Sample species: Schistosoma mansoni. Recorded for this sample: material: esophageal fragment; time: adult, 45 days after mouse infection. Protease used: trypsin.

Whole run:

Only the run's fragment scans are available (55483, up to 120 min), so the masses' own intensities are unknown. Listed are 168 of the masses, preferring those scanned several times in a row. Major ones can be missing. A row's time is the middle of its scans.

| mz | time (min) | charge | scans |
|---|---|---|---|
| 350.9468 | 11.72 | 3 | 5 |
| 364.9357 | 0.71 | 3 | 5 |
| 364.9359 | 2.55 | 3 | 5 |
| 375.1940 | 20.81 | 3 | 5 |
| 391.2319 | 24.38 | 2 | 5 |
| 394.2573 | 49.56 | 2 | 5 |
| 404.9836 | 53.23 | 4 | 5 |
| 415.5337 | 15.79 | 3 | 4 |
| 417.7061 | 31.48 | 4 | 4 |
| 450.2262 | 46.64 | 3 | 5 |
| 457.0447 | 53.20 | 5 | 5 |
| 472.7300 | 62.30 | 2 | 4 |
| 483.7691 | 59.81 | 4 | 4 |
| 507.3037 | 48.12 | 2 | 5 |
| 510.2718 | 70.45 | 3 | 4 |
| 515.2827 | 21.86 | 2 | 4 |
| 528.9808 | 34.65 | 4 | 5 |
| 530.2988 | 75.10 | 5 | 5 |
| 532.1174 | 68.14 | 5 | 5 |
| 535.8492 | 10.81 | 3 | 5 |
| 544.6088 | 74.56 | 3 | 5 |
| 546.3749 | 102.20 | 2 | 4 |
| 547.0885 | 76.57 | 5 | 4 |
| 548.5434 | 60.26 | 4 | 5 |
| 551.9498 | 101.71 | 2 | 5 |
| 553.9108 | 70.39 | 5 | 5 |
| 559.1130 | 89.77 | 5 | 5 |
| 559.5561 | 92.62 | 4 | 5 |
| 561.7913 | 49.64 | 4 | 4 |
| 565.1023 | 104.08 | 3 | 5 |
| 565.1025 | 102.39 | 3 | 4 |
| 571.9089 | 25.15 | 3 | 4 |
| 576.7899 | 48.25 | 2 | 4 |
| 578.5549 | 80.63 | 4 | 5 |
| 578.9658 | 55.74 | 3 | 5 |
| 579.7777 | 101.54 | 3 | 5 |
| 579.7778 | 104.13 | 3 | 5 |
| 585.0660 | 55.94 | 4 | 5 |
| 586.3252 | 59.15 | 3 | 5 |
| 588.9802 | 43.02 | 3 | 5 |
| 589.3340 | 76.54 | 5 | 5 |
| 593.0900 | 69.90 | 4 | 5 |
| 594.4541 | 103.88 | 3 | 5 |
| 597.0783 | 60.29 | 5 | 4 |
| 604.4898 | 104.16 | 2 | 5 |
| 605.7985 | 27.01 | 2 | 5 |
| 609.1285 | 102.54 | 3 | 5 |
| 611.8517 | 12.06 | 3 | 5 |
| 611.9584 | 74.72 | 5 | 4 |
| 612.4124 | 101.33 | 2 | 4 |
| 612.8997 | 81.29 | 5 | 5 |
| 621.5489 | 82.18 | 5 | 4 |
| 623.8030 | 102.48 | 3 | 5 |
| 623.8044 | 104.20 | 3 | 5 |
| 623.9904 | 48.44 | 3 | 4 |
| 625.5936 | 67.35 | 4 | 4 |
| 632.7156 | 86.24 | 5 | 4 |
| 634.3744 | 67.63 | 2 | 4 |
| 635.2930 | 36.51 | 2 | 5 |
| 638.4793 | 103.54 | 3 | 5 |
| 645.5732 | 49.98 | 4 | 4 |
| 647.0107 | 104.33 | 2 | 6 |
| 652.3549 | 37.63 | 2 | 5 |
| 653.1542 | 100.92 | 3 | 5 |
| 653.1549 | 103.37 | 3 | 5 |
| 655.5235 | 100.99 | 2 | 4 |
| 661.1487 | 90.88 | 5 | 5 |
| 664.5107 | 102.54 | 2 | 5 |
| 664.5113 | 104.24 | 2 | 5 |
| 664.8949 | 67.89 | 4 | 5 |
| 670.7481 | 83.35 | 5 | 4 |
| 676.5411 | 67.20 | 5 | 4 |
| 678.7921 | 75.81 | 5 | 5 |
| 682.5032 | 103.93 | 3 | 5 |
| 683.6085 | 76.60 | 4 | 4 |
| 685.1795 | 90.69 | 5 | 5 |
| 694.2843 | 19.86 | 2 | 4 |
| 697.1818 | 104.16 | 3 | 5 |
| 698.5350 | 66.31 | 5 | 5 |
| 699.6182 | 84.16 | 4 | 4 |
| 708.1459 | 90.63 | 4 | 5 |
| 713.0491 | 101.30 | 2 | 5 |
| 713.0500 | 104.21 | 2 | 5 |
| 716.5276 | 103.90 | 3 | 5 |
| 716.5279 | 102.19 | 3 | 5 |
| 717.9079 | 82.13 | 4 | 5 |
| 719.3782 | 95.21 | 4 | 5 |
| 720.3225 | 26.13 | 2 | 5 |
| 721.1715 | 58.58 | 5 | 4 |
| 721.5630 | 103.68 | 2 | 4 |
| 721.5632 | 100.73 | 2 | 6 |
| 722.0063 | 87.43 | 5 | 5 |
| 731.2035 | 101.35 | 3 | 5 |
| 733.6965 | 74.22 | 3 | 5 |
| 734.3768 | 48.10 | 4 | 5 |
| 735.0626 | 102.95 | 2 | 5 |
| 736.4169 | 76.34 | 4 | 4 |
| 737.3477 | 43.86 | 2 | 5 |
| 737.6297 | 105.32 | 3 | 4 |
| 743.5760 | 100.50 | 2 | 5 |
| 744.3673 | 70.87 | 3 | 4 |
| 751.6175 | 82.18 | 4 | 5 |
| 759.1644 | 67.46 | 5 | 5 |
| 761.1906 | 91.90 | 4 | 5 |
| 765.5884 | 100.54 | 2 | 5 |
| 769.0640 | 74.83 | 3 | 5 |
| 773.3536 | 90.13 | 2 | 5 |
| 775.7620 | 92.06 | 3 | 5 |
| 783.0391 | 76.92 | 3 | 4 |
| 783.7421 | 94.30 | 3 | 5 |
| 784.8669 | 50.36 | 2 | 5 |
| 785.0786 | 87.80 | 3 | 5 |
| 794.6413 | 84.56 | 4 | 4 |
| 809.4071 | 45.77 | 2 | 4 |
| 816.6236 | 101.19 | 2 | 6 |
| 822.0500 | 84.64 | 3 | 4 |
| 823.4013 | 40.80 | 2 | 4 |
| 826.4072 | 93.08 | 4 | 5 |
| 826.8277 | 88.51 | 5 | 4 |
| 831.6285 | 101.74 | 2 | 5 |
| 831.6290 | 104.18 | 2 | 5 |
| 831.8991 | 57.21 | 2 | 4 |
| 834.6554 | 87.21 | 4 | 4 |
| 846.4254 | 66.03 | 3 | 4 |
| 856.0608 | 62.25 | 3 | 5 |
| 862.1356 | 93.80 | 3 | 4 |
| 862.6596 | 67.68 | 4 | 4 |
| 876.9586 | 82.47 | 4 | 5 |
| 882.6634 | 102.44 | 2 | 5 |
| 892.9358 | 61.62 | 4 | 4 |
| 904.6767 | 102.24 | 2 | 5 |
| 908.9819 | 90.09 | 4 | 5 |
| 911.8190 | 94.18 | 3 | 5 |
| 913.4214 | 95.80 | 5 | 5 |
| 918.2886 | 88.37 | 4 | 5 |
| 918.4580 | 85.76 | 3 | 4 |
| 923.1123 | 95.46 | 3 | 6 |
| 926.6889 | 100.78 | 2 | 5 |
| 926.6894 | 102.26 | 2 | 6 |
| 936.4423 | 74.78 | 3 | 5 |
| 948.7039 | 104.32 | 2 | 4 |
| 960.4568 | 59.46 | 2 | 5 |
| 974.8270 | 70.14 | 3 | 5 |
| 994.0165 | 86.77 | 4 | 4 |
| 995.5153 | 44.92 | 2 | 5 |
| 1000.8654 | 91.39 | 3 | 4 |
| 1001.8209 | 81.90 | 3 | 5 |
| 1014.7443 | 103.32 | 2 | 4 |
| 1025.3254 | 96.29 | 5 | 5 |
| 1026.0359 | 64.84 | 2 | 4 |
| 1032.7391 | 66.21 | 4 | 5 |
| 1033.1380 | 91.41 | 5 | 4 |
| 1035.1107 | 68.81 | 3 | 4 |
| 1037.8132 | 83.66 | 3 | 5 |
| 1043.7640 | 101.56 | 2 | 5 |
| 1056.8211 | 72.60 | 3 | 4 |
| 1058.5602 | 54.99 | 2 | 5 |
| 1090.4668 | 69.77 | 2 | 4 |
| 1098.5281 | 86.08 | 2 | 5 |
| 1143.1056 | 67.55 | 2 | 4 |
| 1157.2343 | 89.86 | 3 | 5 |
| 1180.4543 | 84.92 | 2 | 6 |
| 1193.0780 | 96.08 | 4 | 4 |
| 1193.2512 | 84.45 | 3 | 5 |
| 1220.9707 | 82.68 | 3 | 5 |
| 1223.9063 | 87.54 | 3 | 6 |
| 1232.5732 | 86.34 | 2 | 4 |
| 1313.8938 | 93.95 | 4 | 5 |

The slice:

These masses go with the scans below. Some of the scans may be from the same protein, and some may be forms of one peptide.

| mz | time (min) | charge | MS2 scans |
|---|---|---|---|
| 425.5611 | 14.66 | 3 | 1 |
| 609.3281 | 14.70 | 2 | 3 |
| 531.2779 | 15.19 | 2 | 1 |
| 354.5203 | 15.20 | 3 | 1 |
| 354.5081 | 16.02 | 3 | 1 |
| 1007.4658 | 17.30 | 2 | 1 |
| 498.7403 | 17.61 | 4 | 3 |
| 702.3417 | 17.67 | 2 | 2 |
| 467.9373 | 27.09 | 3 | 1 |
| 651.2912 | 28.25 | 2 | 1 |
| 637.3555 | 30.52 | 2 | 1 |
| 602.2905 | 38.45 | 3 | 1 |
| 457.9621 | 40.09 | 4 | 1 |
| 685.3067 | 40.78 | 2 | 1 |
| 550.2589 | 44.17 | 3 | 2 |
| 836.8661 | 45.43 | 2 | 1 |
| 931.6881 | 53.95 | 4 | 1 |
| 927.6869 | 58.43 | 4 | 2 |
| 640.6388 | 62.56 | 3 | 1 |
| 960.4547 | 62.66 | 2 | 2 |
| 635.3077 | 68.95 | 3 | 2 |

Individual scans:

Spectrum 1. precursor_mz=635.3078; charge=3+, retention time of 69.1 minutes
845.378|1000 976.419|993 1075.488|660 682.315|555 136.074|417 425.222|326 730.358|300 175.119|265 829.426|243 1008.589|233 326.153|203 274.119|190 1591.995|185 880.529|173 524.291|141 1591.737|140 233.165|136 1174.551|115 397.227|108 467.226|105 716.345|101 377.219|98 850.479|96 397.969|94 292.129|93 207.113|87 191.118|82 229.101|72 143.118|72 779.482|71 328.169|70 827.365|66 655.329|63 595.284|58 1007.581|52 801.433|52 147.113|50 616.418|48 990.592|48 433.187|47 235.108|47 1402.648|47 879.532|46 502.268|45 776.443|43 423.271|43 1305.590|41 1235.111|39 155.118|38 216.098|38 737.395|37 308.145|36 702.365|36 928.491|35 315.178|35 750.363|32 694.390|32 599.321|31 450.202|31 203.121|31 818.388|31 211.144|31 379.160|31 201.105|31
Top candidate: FSGIPPMVVMYSQYER [0.99]
From: Troponin t, invertebrate, putative (A0A5K4EZE2)
Ion assignments: 136.074 (immonium Y), 175.119 (y1), 201.105 (internal-PM-CO), 207.113 (a2), 211.144 (internal-IP), 216.098 (internal-SQ), 229.101 (internal-PM), 235.108 (b2), 274.119 (b3-H2O), 292.129 (b3), 326.153 (internal-PPM), 328.169 (internal-PMV), 379.160 (internal-YSQ), 425.222 (internal-PPMV), 450.202 (y3-NH3), 467.226 (y3), 502.268 (b5), 524.291 (internal-PPMVV), 595.284 (y4), 599.321 (b6), 655.329 (internal-PPMVVM), 682.315 (y5), 702.365 (a7), 730.358 (b7), 801.433 (a8), 827.365 (y6-H2O), 829.426 (b8), 845.378 (y6), 928.491 (b9), 976.419 (y7), 1075.488 (y8), 1174.551 (y9), 1305.590 (y10), 1402.648 (y11)

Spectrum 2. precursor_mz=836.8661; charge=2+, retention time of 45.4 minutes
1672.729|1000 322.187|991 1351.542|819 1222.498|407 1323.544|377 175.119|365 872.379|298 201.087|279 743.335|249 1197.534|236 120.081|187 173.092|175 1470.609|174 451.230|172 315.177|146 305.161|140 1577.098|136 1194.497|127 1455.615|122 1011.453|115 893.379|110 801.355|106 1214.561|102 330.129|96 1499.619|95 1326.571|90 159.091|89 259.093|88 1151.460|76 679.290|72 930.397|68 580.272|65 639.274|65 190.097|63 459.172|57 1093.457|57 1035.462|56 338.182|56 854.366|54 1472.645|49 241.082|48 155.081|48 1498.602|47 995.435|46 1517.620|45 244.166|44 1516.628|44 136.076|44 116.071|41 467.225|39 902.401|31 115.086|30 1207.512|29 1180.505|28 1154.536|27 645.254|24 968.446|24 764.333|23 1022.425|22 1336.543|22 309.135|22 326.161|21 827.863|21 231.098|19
Top candidate: AEEEWREYEEFR [0.99]
From: Troponin t, invertebrate, putative (A0A5K4EZE2)
Ion assignments: 120.081 (immonium F), 136.076 (immonium Y), 159.091 (immonium W), 173.092 (a2), 175.119 (y1), 201.087 (b2), 231.098 (internal-EE-CO), 241.082 (internal-EE-H2O), 259.093 (internal-EE), 305.161 (y2-NH3), 322.187 (y2), 330.129 (b3), 451.230 (y3), 459.172 (b4), 580.272 (y4), 645.254 (b5), 743.335 (y5), 801.355 (b6), 827.863 (precursor-H2O++), 854.366 (y6-H2O), 872.379 (y6), 902.401 (a7), 930.397 (b7), 1011.453 (y7-NH3), 1093.457 (b8), 1197.534 (y8-NH3), 1214.561 (y8), 1222.498 (b9), 1323.544 (a10), 1326.571 (y9-NH3), 1351.542 (b10), 1455.615 (y10-NH3), 1470.609 (a11), 1472.645 (y10), 1498.602 (b11), 1672.729 (precursor)

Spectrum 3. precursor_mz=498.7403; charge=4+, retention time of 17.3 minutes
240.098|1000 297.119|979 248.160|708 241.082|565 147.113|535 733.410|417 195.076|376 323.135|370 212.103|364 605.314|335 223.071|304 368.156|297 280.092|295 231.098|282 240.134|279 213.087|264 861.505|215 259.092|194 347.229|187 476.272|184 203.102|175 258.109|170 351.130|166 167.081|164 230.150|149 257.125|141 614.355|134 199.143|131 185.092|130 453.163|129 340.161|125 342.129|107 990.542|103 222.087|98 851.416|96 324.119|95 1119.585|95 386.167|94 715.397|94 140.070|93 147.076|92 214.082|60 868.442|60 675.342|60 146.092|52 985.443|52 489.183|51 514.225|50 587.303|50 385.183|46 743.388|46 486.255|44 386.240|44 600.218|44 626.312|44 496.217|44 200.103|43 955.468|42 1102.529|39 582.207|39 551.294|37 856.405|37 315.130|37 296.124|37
Top candidate: EQGAQETEEEKKEEVTK [0.99]
From: Troponin t, invertebrate, putative (A0A5K4EZE2)
Ion assignments: 147.113 (y1), 200.103 (internal-AQ), 203.102 (internal-ET-CO), 213.087 (internal-ET-H2O), 230.150 (y2-H2O), 231.098 (internal-ET), 240.098 (b2-H2O), 241.082 (b2-NH3), 248.160 (y2), 257.125 (internal-QGA), 258.109 (b2), 259.092 (internal-EE), 297.119 (b3-H2O), 315.130 (b3), 347.229 (y3), 368.156 (b4-H2O), 385.183 (internal-QGAQ), 386.167 (b4), 386.240 (internal-EKK), 476.272 (y4), 486.255 (internal-KEEV), 489.183 (internal-ETEE), 496.217 (b5-H2O), 514.225 (b5), 551.294 (y9-H2O++), 587.303 (y5-H2O), 605.314 (y5), 675.342 (y11++), 715.397 (y6-H2O), 733.410 (y6), 861.505 (y7), 990.542 (y8), 1119.585 (y9)

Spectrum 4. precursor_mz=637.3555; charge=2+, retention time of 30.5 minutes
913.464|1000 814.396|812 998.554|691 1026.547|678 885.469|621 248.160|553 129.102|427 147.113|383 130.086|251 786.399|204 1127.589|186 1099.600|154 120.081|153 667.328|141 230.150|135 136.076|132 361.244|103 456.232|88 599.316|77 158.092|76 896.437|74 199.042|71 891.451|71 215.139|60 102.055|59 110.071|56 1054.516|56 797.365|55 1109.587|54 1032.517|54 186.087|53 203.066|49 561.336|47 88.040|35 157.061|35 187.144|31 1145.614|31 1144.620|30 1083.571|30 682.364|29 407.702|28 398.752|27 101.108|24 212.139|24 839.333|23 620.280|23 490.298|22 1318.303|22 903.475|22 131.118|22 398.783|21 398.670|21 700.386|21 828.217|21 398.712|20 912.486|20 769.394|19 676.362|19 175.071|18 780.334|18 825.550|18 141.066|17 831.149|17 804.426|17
Top candidate: NANRPNFVITK [0.99]
From: Troponin t, invertebrate, putative (A0A5K4EZE2)
Ion assignments: 101.108 (immonium K), 120.081 (immonium F), 129.102 (y1-H2O), 130.086 (y1-NH3), 147.113 (y1), 158.092 (a2), 186.087 (b2), 187.144 (internal-IT-CO), 215.139 (internal-IT), 230.150 (y2-H2O), 248.160 (y2), 361.244 (y3), 407.702 (b7++), 456.232 (b4), 667.328 (b6), 786.399 (a7), 797.365 (b7-NH3), 814.396 (b7), 885.469 (a8), 896.437 (b8-NH3), 913.464 (b8), 998.554 (a9), 1026.547 (b9), 1099.600 (a10), 1109.587 (b10-H2O), 1127.589 (b10)

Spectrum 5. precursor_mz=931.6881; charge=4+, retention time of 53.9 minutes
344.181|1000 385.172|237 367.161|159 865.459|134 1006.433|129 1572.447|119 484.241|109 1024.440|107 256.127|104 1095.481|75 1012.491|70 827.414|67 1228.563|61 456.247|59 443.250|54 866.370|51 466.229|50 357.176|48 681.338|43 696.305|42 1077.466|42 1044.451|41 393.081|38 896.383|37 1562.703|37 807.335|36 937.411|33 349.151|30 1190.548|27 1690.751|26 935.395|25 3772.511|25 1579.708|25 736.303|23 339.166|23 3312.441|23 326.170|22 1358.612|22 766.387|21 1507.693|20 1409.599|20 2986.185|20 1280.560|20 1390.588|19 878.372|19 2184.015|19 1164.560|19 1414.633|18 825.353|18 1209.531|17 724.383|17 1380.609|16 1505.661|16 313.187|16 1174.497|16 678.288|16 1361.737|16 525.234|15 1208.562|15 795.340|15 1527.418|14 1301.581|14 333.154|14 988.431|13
Top candidate: IAPSHM[Oxidation]LVM[Oxidation]TDEGFQIAGAAEGGGHSAASAPGTEVPVE [0.60]; or something unlisted [0.40]
From: Troponin t, invertebrate, putative (A0A5K4EZE2), if the peptide is right
Ion assignments: 256.127 (internal-APS), 313.187 (internal-QIA), 326.170 (y3-H2O), 333.154 (internal-GFQ), 344.181 (y3), 385.172 (internal-PGTE), 443.250 (y4), 484.241 (internal-PGTEV), 681.338 (internal-PSHM[Oxidation]LV), 766.387 (b7), 827.414 (y8), 865.459 (b8), 1012.491 (b9), 1228.563 (b11), 1414.633 (b13), 2184.015 (b21-H2O)

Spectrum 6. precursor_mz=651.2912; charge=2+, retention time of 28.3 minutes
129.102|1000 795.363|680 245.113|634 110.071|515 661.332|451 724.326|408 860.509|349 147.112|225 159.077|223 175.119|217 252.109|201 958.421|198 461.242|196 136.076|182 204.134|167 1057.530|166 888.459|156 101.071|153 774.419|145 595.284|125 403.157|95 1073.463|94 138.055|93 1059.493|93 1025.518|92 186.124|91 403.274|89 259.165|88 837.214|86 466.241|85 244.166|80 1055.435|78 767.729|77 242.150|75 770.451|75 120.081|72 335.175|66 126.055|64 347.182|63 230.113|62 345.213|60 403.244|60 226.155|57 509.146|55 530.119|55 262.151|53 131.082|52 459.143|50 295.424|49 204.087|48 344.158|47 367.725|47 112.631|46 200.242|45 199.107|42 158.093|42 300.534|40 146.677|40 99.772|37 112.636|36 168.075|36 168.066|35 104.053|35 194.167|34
Top candidate: TGANYAEEYQR [0.99]
From: Troponin t, invertebrate, putative (A0A5K4EZE2)
Ion assignments: 101.071 (immonium Q), 131.082 (a2), 136.076 (immonium Y), 158.093 (y1-NH3), 159.077 (b2), 175.119 (y1), 230.113 (b3), 344.158 (b4), 466.241 (y3), 595.284 (y4), 724.326 (y5), 795.363 (y6), 958.421 (y7), 1055.435 (y8-NH3)

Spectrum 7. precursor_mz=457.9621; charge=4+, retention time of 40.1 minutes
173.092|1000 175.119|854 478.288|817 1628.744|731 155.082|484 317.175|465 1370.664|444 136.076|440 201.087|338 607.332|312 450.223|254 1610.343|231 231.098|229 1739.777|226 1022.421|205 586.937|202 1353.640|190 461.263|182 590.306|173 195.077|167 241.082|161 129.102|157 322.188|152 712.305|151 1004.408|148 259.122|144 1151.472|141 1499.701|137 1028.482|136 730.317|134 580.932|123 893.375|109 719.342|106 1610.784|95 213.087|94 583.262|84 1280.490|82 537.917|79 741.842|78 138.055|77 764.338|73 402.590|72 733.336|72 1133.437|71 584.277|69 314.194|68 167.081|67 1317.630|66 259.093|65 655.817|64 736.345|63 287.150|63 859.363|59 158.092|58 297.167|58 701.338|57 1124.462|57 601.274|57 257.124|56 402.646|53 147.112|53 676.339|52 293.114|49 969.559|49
Against scan 2, the neutral mass is about 156.10 Da heavier. Shared peaks include that scan's b2 and y1. Shifted by that mass: scan 2's y2 to 478.288 (y3 here), y3 to 607.332 (y4 here), y6 to 1028.482 (y7 here), y8 to 1370.664 (y9 here), y10 to 1628.744 (y11 here).
Top candidate: AEEEWREYEEFRR [0.99]
From: Troponin t, invertebrate, putative (A0A5K4EZE2)
Ion assignments: 136.076 (immonium Y), 158.092 (y1-NH3), 173.092 (a2), 175.119 (y1), 201.087 (b2), 231.098 (internal-EE-CO), 241.082 (internal-EE-H2O), 259.093 (internal-EE), 293.114 (internal-EY), 314.194 (y2-NH3), 450.223 (y6++), 461.263 (y3-NH3), 478.288 (y3), 584.277 (y8-NH3++), 590.306 (y4-NH3), 601.274 (internal-EEWR), 607.332 (y4), 719.342 (y5-NH3), 741.842 (y10-NH3++), 1028.482 (y7), 1353.640 (y9-NH3), 1370.664 (y9), 1499.701 (y10), 1628.744 (y11), 1739.777 (y12-H2O)

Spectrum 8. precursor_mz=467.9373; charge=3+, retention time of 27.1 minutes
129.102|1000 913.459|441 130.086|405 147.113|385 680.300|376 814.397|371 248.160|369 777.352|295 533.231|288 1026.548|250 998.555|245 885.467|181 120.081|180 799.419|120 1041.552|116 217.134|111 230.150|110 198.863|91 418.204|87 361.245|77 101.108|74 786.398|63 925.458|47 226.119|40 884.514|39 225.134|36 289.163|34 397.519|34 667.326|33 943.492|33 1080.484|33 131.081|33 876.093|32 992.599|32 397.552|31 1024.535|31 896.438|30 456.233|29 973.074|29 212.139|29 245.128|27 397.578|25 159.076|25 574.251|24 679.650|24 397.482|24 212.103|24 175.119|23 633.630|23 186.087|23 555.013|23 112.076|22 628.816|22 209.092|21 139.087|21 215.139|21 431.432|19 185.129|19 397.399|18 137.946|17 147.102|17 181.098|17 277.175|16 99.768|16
Relative to scan 4, the neutral mass is about 128.09 Da heavier. Recurring here: that scan's y1, y2 and y3. Shifted by that mass: scan 4's b8 to 1041.552 (b9 here).
Top candidate: KNANRPNFVITK [0.75]; or something unlisted [0.25]
From: Troponin t, invertebrate, putative (A0A5K4EZE2), if the peptide is right
Ion assignments: 101.108 (a1), 120.081 (immonium F), 129.102 (y1-H2O), 130.086 (y1-NH3), 147.113 (y1), 225.134 (b2-H2O), 226.119 (b2-NH3), 230.150 (y2-H2O), 248.160 (y2), 361.245 (y3), 456.233 (internal-NANR), 925.458 (b8-NH3), 1024.535 (b9-NH3), 1041.552 (b9)
Another precursor seems to contribute: GTPFDENR, 2+, precursor 468.21. Ions: 159.076 (b2), 175.119 (y1), 289.163 (y2), 418.204 (y3), 533.231 (y4), 680.300 (y5), 777.352 (y6)

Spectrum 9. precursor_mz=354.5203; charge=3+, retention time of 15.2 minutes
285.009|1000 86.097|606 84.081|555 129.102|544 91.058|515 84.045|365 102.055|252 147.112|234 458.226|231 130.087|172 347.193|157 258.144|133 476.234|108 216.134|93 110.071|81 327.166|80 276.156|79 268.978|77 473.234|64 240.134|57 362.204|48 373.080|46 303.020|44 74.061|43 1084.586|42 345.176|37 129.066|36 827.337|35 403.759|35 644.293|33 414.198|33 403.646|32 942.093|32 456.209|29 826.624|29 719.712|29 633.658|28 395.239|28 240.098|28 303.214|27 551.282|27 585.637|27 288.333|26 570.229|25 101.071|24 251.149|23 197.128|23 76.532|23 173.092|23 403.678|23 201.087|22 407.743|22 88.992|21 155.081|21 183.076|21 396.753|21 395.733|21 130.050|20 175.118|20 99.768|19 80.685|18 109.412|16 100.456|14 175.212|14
Top candidate: SKEQLEAEK [0.99]
From: Troponin t, invertebrate, putative (A0A5K4EZE2)
Ion assignments: 74.061 (y1++), 84.045 (immonium E-H2O), 84.081 (immonium K-NH3), 86.097 (immonium L/I), 101.071 (immonium Q), 102.055 (immonium E), 129.102 (y1-H2O), 130.087 (y1-NH3), 147.112 (y1), 173.092 (b3++), 216.134 (b2), 258.144 (y2-H2O), 276.156 (y2), 327.166 (b3-H2O), 345.176 (b3), 347.193 (y3), 456.209 (b4-NH3), 458.226 (b8++), 473.234 (b4), 476.234 (y4)

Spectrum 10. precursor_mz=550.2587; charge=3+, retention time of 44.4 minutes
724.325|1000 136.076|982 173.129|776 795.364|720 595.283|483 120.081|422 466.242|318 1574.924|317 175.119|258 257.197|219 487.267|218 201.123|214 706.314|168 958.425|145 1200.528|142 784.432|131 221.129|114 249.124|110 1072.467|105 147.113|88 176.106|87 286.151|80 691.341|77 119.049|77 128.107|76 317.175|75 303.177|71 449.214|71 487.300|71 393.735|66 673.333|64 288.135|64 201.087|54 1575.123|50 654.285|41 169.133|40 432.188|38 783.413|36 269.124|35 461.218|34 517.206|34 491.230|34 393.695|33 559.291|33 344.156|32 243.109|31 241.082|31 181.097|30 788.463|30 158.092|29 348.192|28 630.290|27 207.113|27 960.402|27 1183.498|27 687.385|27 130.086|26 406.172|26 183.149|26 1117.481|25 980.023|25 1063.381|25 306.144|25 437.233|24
Compared with scan 6, the neutral mass is about 347.19 Da heavier. The peaks in common include scan 6's y1, y3, y4, y5, y6 and y7. Moved by the same mass: that scan's b4 to 691.341 (b7 here).
Top candidate: TVFTGANYAEEYQR [0.99]
From: Troponin t, invertebrate, putative (A0A5K4EZE2)
Ion assignments: 120.081 (immonium F), 136.076 (immonium Y), 158.092 (y1-NH3), 173.129 (a2), 175.119 (y1), 201.087 (internal-AE), 201.123 (b2), 221.129 (internal-FT-CO), 243.109 (internal-GAN), 249.124 (internal-FT), 286.151 (y2-NH3), 288.135 (internal-FTG-H2O), 303.177 (y2), 306.144 (internal-FTG), 344.156 (internal-TGAN), 348.192 (b3), 406.172 (internal-GANY), 449.214 (y3-NH3), 466.242 (y3), 559.291 (b6-H2O), 595.283 (y4), 673.333 (b7-H2O), 691.341 (b7), 706.314 (y5-H2O), 724.325 (y5), 795.364 (y6), 958.425 (y7), 1072.467 (y8), 1183.498 (y10-NH3), 1200.528 (y10)

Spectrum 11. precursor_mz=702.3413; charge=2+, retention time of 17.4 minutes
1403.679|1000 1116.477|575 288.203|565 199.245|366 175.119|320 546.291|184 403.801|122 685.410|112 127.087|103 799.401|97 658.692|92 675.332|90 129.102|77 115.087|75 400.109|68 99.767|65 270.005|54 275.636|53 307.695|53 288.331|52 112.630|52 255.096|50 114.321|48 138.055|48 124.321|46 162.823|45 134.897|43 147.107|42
Top candidate: GEREKEEEEIR [0.90]
From: Troponin t, invertebrate, putative (A0A5K4EZE2)
Ion assignments: 175.119 (y1), 288.203 (y2), 546.291 (y4), 675.332 (y5), 1116.477 (b9), 1403.679 (precursor)

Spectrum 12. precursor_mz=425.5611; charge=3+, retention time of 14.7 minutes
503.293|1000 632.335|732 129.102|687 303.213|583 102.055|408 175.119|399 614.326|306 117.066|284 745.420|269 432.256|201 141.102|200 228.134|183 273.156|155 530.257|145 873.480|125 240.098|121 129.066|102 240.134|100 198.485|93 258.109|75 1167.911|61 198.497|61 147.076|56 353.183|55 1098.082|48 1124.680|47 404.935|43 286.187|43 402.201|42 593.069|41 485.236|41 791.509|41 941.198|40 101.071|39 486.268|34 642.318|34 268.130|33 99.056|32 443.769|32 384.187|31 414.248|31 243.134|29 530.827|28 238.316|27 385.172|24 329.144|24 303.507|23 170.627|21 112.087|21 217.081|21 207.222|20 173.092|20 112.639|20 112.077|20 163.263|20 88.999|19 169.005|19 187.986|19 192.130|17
Top candidate: [Carbamidomethyl]-SKEQLEAEKR [0.70]; or something unlisted [0.30]
From: Troponin t, invertebrate, putative (A0A5K4EZE2), if the peptide is right
Ion assignments: 101.071 (immonium Q), 102.055 (immonium E), 112.087 (immonium R-NH3), 117.066 (a1), 175.119 (y1), 240.098 (internal-EQ-H2O), 243.134 (internal-LE), 258.109 (internal-EQ), 273.156 (b2), 286.187 (y2-NH3), 303.213 (y2), 384.187 (b3-H2O), 385.172 (b3-NH3), 402.201 (b3), 414.248 (y3-H2O), 432.256 (y3), 486.268 (y4-NH3), 503.293 (y4), 530.257 (b4), 614.326 (y5-H2O), 632.335 (y5), 745.420 (y6), 873.480 (y7)

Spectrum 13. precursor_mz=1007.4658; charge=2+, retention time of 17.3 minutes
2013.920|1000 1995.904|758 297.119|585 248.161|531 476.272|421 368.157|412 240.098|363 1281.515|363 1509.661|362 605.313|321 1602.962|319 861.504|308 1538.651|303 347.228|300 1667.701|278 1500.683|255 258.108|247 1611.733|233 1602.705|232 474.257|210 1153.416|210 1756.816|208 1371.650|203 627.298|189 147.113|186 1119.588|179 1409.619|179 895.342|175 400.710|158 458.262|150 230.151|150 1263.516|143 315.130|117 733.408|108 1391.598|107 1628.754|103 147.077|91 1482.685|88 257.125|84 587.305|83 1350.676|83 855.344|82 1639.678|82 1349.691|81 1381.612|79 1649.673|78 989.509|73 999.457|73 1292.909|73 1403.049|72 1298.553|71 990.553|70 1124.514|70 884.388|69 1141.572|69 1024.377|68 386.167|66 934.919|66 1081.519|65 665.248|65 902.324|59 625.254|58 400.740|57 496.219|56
Against scan 3, the neutral mass is about 21.98 Da heavier. Shared peaks include scan 3's y2, y3, y4, y5, y6, y7, y8 and y9.
Top candidate: EQGAQETEEEKKEEVTK, carrying a sodium ion in place of a proton (+21.982 Da) at an undetermined site [0.90]
From: Troponin t, invertebrate, putative (A0A5K4EZE2)
Ion assignments: 147.113 (y1), 230.151 (y2-H2O), 240.098 (b2-H2O), 248.161 (y2), 257.125 (internal-QGA), 258.108 (b2), 297.119 (b3-H2O), 315.130 (b3), 347.228 (y3), 368.157 (b4-H2O), 386.167 (b4), 458.262 (y4-H2O), 476.272 (y4), 496.219 (b5-H2O), 587.305 (y5-H2O), 605.313 (y5), 625.254 (b6-H2O), 627.298 (y10-NH3++), 733.408 (y6), 861.504 (y7), 895.342 (b8), 990.553 (y8), 1024.377 (b9), 1119.588 (y9), 1153.416 (b10), 1263.516 (b11-H2O), 1281.515 (b11), 1371.650 (y11), 1381.612 (a12), 1391.598 (b12-H2O), 1409.619 (b12), 1482.685 (y12-H2O), 1538.651 (b13), 1611.733 (y13-NH3), 1628.754 (y13), 1667.701 (b14), 1756.816 (y15), 2013.920 (precursor)

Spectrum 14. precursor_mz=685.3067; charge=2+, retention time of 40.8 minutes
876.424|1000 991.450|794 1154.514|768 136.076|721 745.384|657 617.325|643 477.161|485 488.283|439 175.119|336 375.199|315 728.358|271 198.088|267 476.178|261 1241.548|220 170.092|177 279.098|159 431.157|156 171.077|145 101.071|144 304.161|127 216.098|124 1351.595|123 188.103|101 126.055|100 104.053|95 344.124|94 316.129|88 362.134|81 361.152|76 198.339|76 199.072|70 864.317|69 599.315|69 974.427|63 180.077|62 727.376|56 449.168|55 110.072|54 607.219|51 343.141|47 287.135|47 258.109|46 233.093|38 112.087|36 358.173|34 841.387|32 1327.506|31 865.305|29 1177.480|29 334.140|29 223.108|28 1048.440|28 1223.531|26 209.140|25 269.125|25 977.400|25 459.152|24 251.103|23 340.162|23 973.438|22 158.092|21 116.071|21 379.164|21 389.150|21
Top candidate: QSYDMQELAER [0.99]
From: Troponin t, invertebrate, putative (A0A5K4EZE2)
Ion assignments: 101.071 (a1), 104.053 (immonium M), 112.087 (immonium R-NH3), 136.076 (immonium Y), 158.092 (y1-NH3), 175.119 (y1), 188.103 (a2), 198.088 (b2-H2O), 199.072 (b2-NH3), 216.098 (b2), 223.108 (internal-SY-CO), 233.093 (internal-SY-H2O), 251.103 (internal-SY), 258.109 (internal-QE), 279.098 (internal-YD), 287.135 (y2-NH3), 304.161 (y2), 358.173 (y3-NH3), 361.152 (b3-H2O), 362.134 (b3-NH3), 375.199 (y3), 379.164 (b3), 389.150 (internal-MQE), 476.178 (b4-H2O), 477.161 (b4-NH3), 488.283 (y4), 599.315 (y5-H2O), 607.219 (b5-H2O), 617.325 (y5), 727.376 (y6-H2O), 728.358 (y6-NH3), 745.384 (y6), 864.317 (b7-H2O), 865.305 (b7-NH3), 876.424 (y7), 973.438 (y8-H2O), 974.427 (y8-NH3), 977.400 (b8-H2O), 991.450 (y8), 1048.440 (b9-H2O), 1154.514 (y9), 1177.480 (b10-H2O), 1223.531 (y10-H2O), 1241.548 (y10)

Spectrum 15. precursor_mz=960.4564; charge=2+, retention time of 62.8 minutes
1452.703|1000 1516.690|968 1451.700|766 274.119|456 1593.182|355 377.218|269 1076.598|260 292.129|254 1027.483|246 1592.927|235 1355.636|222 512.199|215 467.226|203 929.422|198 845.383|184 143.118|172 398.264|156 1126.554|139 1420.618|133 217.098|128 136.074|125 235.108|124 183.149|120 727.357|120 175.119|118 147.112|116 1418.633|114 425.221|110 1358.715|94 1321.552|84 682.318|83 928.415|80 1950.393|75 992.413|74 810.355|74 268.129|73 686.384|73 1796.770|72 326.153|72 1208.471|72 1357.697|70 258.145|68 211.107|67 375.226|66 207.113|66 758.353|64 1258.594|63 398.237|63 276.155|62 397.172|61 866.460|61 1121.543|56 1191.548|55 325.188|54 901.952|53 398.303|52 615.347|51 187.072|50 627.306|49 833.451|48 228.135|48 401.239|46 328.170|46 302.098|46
Compared with scan 1, this peptide measures about 16.00 Da heavier. The peaks in common include that scan's b2, b3, y1, y3, y5 and y6. Shifted by that mass: that scan's y7 to 992.413, y11 to 1418.633.
Top candidate: FSGIPPMVVM[Oxidation]YSQYER [0.95]
From: Troponin t, invertebrate, putative (A0A5K4EZE2)
Ion assignments: 136.074 (immonium Y), 175.119 (y1), 207.113 (a2), 217.098 (b2-H2O), 235.108 (b2), 258.145 (internal-SGI), 274.119 (b3-H2O), 292.129 (b3), 326.153 (internal-PPM), 328.170 (internal-PMV), 425.221 (internal-PPMV), 467.226 (y3), 682.318 (y5), 758.353 (y12++), 845.383 (y6), 928.415 (y7-CH4SO), 992.413 (y7), 1027.483 (y8-CH4SO), 1126.554 (y9-CH4SO), 1418.633 (y11), 1451.700 (y12-CH4SO), 1452.703 (y12-CH4SO isotope)

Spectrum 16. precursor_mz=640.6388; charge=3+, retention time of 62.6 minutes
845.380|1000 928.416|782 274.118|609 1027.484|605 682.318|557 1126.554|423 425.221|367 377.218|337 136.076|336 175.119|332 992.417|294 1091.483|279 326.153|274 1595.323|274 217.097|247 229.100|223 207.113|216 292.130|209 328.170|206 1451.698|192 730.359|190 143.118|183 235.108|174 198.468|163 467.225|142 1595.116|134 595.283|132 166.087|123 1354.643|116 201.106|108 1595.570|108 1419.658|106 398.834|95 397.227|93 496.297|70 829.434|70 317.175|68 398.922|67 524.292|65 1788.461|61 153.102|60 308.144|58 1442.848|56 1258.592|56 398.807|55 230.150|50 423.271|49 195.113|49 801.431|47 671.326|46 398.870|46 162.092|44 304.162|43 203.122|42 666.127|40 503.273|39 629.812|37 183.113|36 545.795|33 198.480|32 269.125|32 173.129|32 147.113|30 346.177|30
Same neutral mass as scan 15, at another charge and at about the same time. Recurring here: scan 15's b2, b3, y1, y3, y5, y6 and y7.
Top candidate: FSGIPPMVVM[Oxidation]YSQYER [0.99]
From: Troponin t, invertebrate, putative (A0A5K4EZE2)
Ion assignments: 136.076 (immonium Y), 175.119 (y1), 195.113 (internal-PP), 201.106 (internal-PM-CO), 207.113 (a2), 217.097 (b2-H2O), 229.100 (internal-PM), 235.108 (b2), 274.118 (b3-H2O), 292.130 (b3), 304.162 (y2), 326.153 (internal-PPM), 328.170 (internal-PMV), 346.177 (internal-VVM[Oxidation]), 425.221 (internal-PPMV), 467.225 (y3), 524.292 (internal-PPMVV), 595.283 (y4), 671.326 (internal-PPMVVM[Oxidation]), 682.318 (y5), 730.359 (b7), 801.431 (a8), 829.434 (b8), 845.380 (y6), 928.416 (y7-CH4SO), 992.417 (y7), 1027.484 (y8-CH4SO), 1091.483 (y8), 1126.554 (y9-CH4SO), 1354.643 (y11-CH4SO), 1451.698 (y12-CH4SO)

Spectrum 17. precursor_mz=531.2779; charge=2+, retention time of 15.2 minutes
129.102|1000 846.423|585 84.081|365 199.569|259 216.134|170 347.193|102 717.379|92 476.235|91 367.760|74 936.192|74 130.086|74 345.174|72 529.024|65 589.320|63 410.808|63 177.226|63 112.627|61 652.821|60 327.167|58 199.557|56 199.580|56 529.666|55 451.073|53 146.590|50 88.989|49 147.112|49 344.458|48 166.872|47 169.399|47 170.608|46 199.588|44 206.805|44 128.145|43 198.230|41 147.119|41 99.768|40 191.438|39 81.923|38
Same neutral mass as scan 9, in a different charge state and at about the same time. The peaks in common include scan 9's b2, b3, y1, y3 and y4.
Top candidate: SKEQLEAEK [0.99]
From: Troponin t, invertebrate, putative (A0A5K4EZE2)
Ion assignments: 84.081 (immonium K-NH3), 129.102 (y1-H2O), 130.086 (y1-NH3), 147.112 (y1), 216.134 (b2), 327.167 (b3-H2O), 345.174 (b3), 347.193 (y3), 476.235 (y4), 589.320 (y5), 717.379 (y6), 846.423 (y7)

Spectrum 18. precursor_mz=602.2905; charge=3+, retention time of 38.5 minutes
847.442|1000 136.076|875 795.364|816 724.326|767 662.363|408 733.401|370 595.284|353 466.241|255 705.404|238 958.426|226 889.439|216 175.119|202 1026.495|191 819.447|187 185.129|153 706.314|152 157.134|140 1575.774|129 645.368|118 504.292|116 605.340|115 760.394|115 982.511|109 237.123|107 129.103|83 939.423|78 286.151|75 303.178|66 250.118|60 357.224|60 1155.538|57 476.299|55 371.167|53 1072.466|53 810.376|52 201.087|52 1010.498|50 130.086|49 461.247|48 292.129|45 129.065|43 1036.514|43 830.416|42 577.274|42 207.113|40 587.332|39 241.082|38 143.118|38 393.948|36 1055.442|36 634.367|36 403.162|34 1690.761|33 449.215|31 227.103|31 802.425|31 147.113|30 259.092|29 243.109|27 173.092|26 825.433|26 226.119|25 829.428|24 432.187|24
Relative to scan 10, this peptide measures about 156.10 Da heavier. The peaks in common include that scan's y1, y2, y3, y4, y5, y6, y7 and y8. Shifted by that mass: scan 10's b2 to 357.224 (b3 here), b3 to 504.292 (b4 here), b7 to 847.442 (b8 here).
Top candidate: RTVFTGANYAEEYQR [0.99]
From: Troponin t, invertebrate, putative (A0A5K4EZE2)
Ion assignments: 129.065 (internal-GA), 136.076 (immonium Y), 173.092 (internal-AE-CO), 175.119 (y1), 201.087 (internal-AE), 241.082 (internal-EE-H2O), 243.109 (internal-GAN), 259.092 (internal-EE), 286.151 (y2-NH3), 292.129 (internal-YQ), 303.178 (y2), 357.224 (b3), 449.215 (y3-NH3), 466.241 (y3), 476.299 (a4), 504.292 (b4), 577.274 (y4-H2O), 587.332 (b5-H2O), 595.284 (y4), 605.340 (b5), 634.367 (a6), 662.363 (b6), 705.404 (a7), 706.314 (y5-H2O), 724.326 (y5), 733.401 (b7), 795.364 (y6), 819.447 (a8), 829.428 (b8-H2O), 830.416 (b8-NH3), 847.442 (b8), 958.426 (y7), 982.511 (a9), 1010.498 (b9), 1055.442 (y8-NH3), 1072.466 (y8)

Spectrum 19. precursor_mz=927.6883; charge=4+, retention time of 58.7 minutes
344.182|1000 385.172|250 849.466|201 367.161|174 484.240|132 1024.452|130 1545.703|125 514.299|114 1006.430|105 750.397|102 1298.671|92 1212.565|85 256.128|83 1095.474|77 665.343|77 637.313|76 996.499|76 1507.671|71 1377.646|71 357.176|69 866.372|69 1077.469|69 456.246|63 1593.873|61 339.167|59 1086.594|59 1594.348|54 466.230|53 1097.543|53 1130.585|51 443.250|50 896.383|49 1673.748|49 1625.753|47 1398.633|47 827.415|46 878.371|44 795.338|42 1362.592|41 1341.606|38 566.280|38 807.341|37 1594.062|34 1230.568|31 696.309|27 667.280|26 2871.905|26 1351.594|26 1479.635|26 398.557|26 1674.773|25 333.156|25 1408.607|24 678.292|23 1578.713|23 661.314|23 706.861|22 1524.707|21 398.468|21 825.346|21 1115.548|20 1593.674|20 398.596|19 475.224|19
Top candidate: IAPSHMLVM[Oxidation]TDEGFQIAGAAEGGGHSAASAPGTEVPVE [0.90]
From: Troponin t, invertebrate, putative (A0A5K4EZE2)
Ion assignments: 256.128 (internal-APS), 333.156 (internal-GFQ), 344.182 (y3), 385.172 (internal-PGTE), 443.250 (y4), 484.240 (internal-PGTEV), 637.313 (b6), 665.343 (internal-PSHMLV), 750.397 (b7), 827.415 (y8), 849.466 (b8), 996.499 (b9), 1097.543 (b10), 1212.565 (b11), 1341.606 (b12), 1398.633 (b13), 1545.703 (b14), 1673.748 (b15)

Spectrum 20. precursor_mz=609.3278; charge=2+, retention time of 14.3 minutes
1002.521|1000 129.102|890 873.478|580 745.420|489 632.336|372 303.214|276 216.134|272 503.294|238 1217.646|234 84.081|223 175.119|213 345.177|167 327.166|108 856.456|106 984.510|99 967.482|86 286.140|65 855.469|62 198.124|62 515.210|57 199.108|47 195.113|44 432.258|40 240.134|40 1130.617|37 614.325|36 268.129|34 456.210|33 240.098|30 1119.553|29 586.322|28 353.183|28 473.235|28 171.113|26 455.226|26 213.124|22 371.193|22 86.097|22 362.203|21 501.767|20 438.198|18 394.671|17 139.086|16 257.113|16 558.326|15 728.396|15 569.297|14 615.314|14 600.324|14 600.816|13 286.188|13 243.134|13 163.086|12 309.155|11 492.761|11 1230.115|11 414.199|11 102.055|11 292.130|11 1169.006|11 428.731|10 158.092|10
Compared with scan 17, this peptide measures about 156.10 Da heavier. The peaks in common include scan 17's b2 and b3. Moved by the same mass: that scan's y1 to 303.214 (y2 here), y3 to 503.294 (y4 here), y4 to 632.336 (y5 here), y5 to 745.420 (y6 here), y6 to 873.478 (y7 here).
Top candidate: SKEQLEAEKR [0.99]
From: Troponin t, invertebrate, putative (A0A5K4EZE2)
Ion assignments: 84.081 (immonium K-NH3), 86.097 (immonium L/I), 102.055 (immonium E), 158.092 (y1-NH3), 175.119 (y1), 198.124 (b2-H2O), 199.108 (b2-NH3), 216.134 (b2), 243.134 (internal-LE), 286.188 (y2-NH3), 303.214 (y2), 327.166 (b3-H2O), 345.177 (b3), 353.183 (internal-EQL-H2O), 371.193 (internal-EQL), 428.731 (y7-NH3++), 432.258 (y3), 455.226 (b4-H2O), 456.210 (b4-NH3), 473.235 (b4), 492.761 (y8-H2O++), 501.767 (y8++), 503.294 (y4), 558.326 (a5), 569.297 (b5-NH3), 586.322 (b5), 600.324 (precursor-H2O++), 600.816 (precursor-NH3++), 614.325 (y5-H2O), 615.314 (y5-NH3), 632.336 (y5), 728.396 (y6-NH3), 745.420 (y6), 855.469 (y7-H2O), 856.456 (y7-NH3), 873.478 (y7), 984.510 (y8-H2O), 1002.521 (y8), 1130.617 (y9), 1217.646 (precursor)

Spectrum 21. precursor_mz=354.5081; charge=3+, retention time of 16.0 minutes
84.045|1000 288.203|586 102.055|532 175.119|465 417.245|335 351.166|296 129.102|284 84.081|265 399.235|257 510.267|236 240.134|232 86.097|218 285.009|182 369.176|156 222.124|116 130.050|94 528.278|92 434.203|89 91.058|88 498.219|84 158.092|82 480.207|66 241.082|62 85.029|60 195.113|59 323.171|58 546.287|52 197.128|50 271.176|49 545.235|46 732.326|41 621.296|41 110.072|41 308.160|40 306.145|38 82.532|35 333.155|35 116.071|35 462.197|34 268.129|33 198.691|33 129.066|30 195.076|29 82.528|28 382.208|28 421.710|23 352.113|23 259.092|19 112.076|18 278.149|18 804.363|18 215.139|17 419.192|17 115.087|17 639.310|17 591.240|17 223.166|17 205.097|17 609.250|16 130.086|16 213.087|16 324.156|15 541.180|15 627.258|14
Against scan 11, the neutral mass is about 342.17 Da lighter. Shared peaks include that scan's y1, y2 and y4.
Top candidate: EKEEEEIR [0.99]
From: Troponin t, invertebrate, putative (A0A5K4EZE2)
Ion assignments: 84.045 (immonium E-H2O), 84.081 (immonium K-NH3), 86.097 (immonium L/I), 102.055 (a1), 158.092 (y1-NH3), 175.119 (y1), 240.134 (b2-H2O), 241.082 (internal-EE-H2O), 259.092 (internal-EE), 271.176 (y2-NH3), 288.203 (y2), 369.176 (b3-H2O), 399.235 (y3-H2O), 417.245 (y3), 498.219 (b4-H2O), 528.278 (y4-H2O), 546.287 (y4), 627.258 (b5-H2O)

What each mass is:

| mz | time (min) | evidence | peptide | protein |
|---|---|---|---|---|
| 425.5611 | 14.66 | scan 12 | [Carbamidomethyl]-SKEQLEAEKR (uncertain) | Troponin t, invertebrate, putative (A0A5K4EZE2), if the peptide is right |
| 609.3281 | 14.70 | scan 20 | SKEQLEAEKR | Troponin t, invertebrate, putative (A0A5K4EZE2) |
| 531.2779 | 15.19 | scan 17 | SKEQLEAEK | Troponin t, invertebrate, putative (A0A5K4EZE2) |
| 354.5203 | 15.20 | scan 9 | SKEQLEAEK | Troponin t, invertebrate, putative (A0A5K4EZE2) |
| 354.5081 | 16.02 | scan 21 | EKEEEEIR | Troponin t, invertebrate, putative (A0A5K4EZE2) |
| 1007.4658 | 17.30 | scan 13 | EQGAQETEEEKKEEVTK + a sodium ion in place of a proton (+21.982 Da) (site open) | Troponin t, invertebrate, putative (A0A5K4EZE2) |
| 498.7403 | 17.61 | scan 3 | EQGAQETEEEKKEEVTK | Troponin t, invertebrate, putative (A0A5K4EZE2) |
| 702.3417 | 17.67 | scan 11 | GEREKEEEEIR | Troponin t, invertebrate, putative (A0A5K4EZE2) |
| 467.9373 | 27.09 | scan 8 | KNANRPNFVITK (uncertain) | Troponin t, invertebrate, putative (A0A5K4EZE2), if the peptide is right |
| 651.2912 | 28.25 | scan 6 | TGANYAEEYQR | Troponin t, invertebrate, putative (A0A5K4EZE2) |
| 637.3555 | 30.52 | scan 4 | NANRPNFVITK | Troponin t, invertebrate, putative (A0A5K4EZE2) |
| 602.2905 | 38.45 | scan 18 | RTVFTGANYAEEYQR | Troponin t, invertebrate, putative (A0A5K4EZE2) |
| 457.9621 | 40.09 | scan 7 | AEEEWREYEEFRR | Troponin t, invertebrate, putative (A0A5K4EZE2) |
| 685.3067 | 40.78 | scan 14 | QSYDMQELAER | Troponin t, invertebrate, putative (A0A5K4EZE2) |
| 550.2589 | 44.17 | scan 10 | TVFTGANYAEEYQR | Troponin t, invertebrate, putative (A0A5K4EZE2) |
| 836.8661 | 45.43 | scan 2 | AEEEWREYEEFR | Troponin t, invertebrate, putative (A0A5K4EZE2) |
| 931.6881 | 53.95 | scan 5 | IAPSHM[Oxidation]LVM[Oxidation]TDEGFQIAGAAEGGGHSAASAPGTEVPVE (uncertain) | Troponin t, invertebrate, putative (A0A5K4EZE2), if the peptide is right |
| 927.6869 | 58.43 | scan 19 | IAPSHMLVM[Oxidation]TDEGFQIAGAAEGGGHSAASAPGTEVPVE | Troponin t, invertebrate, putative (A0A5K4EZE2) |
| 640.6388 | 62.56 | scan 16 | FSGIPPMVVM[Oxidation]YSQYER | Troponin t, invertebrate, putative (A0A5K4EZE2) |
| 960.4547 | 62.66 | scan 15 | FSGIPPMVVM[Oxidation]YSQYER | Troponin t, invertebrate, putative (A0A5K4EZE2) |
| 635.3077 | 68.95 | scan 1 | FSGIPPMVVMYSQYER | Troponin t, invertebrate, putative (A0A5K4EZE2) |

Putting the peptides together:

- Scans 1, 2, 3, 4, 6, 7, 9, 10, 11, 13, 14, 15, 16, 17, 18, 19, 20 and 21: 14 peptides of Troponin t, invertebrate, putative (A0A5K4EZE2). These scans cover residues 43-66, 131-141, 143-169, 217-227, 251-266 and 277-329 of its 329 residues. Scans 5, 8 and 12 may belong here too.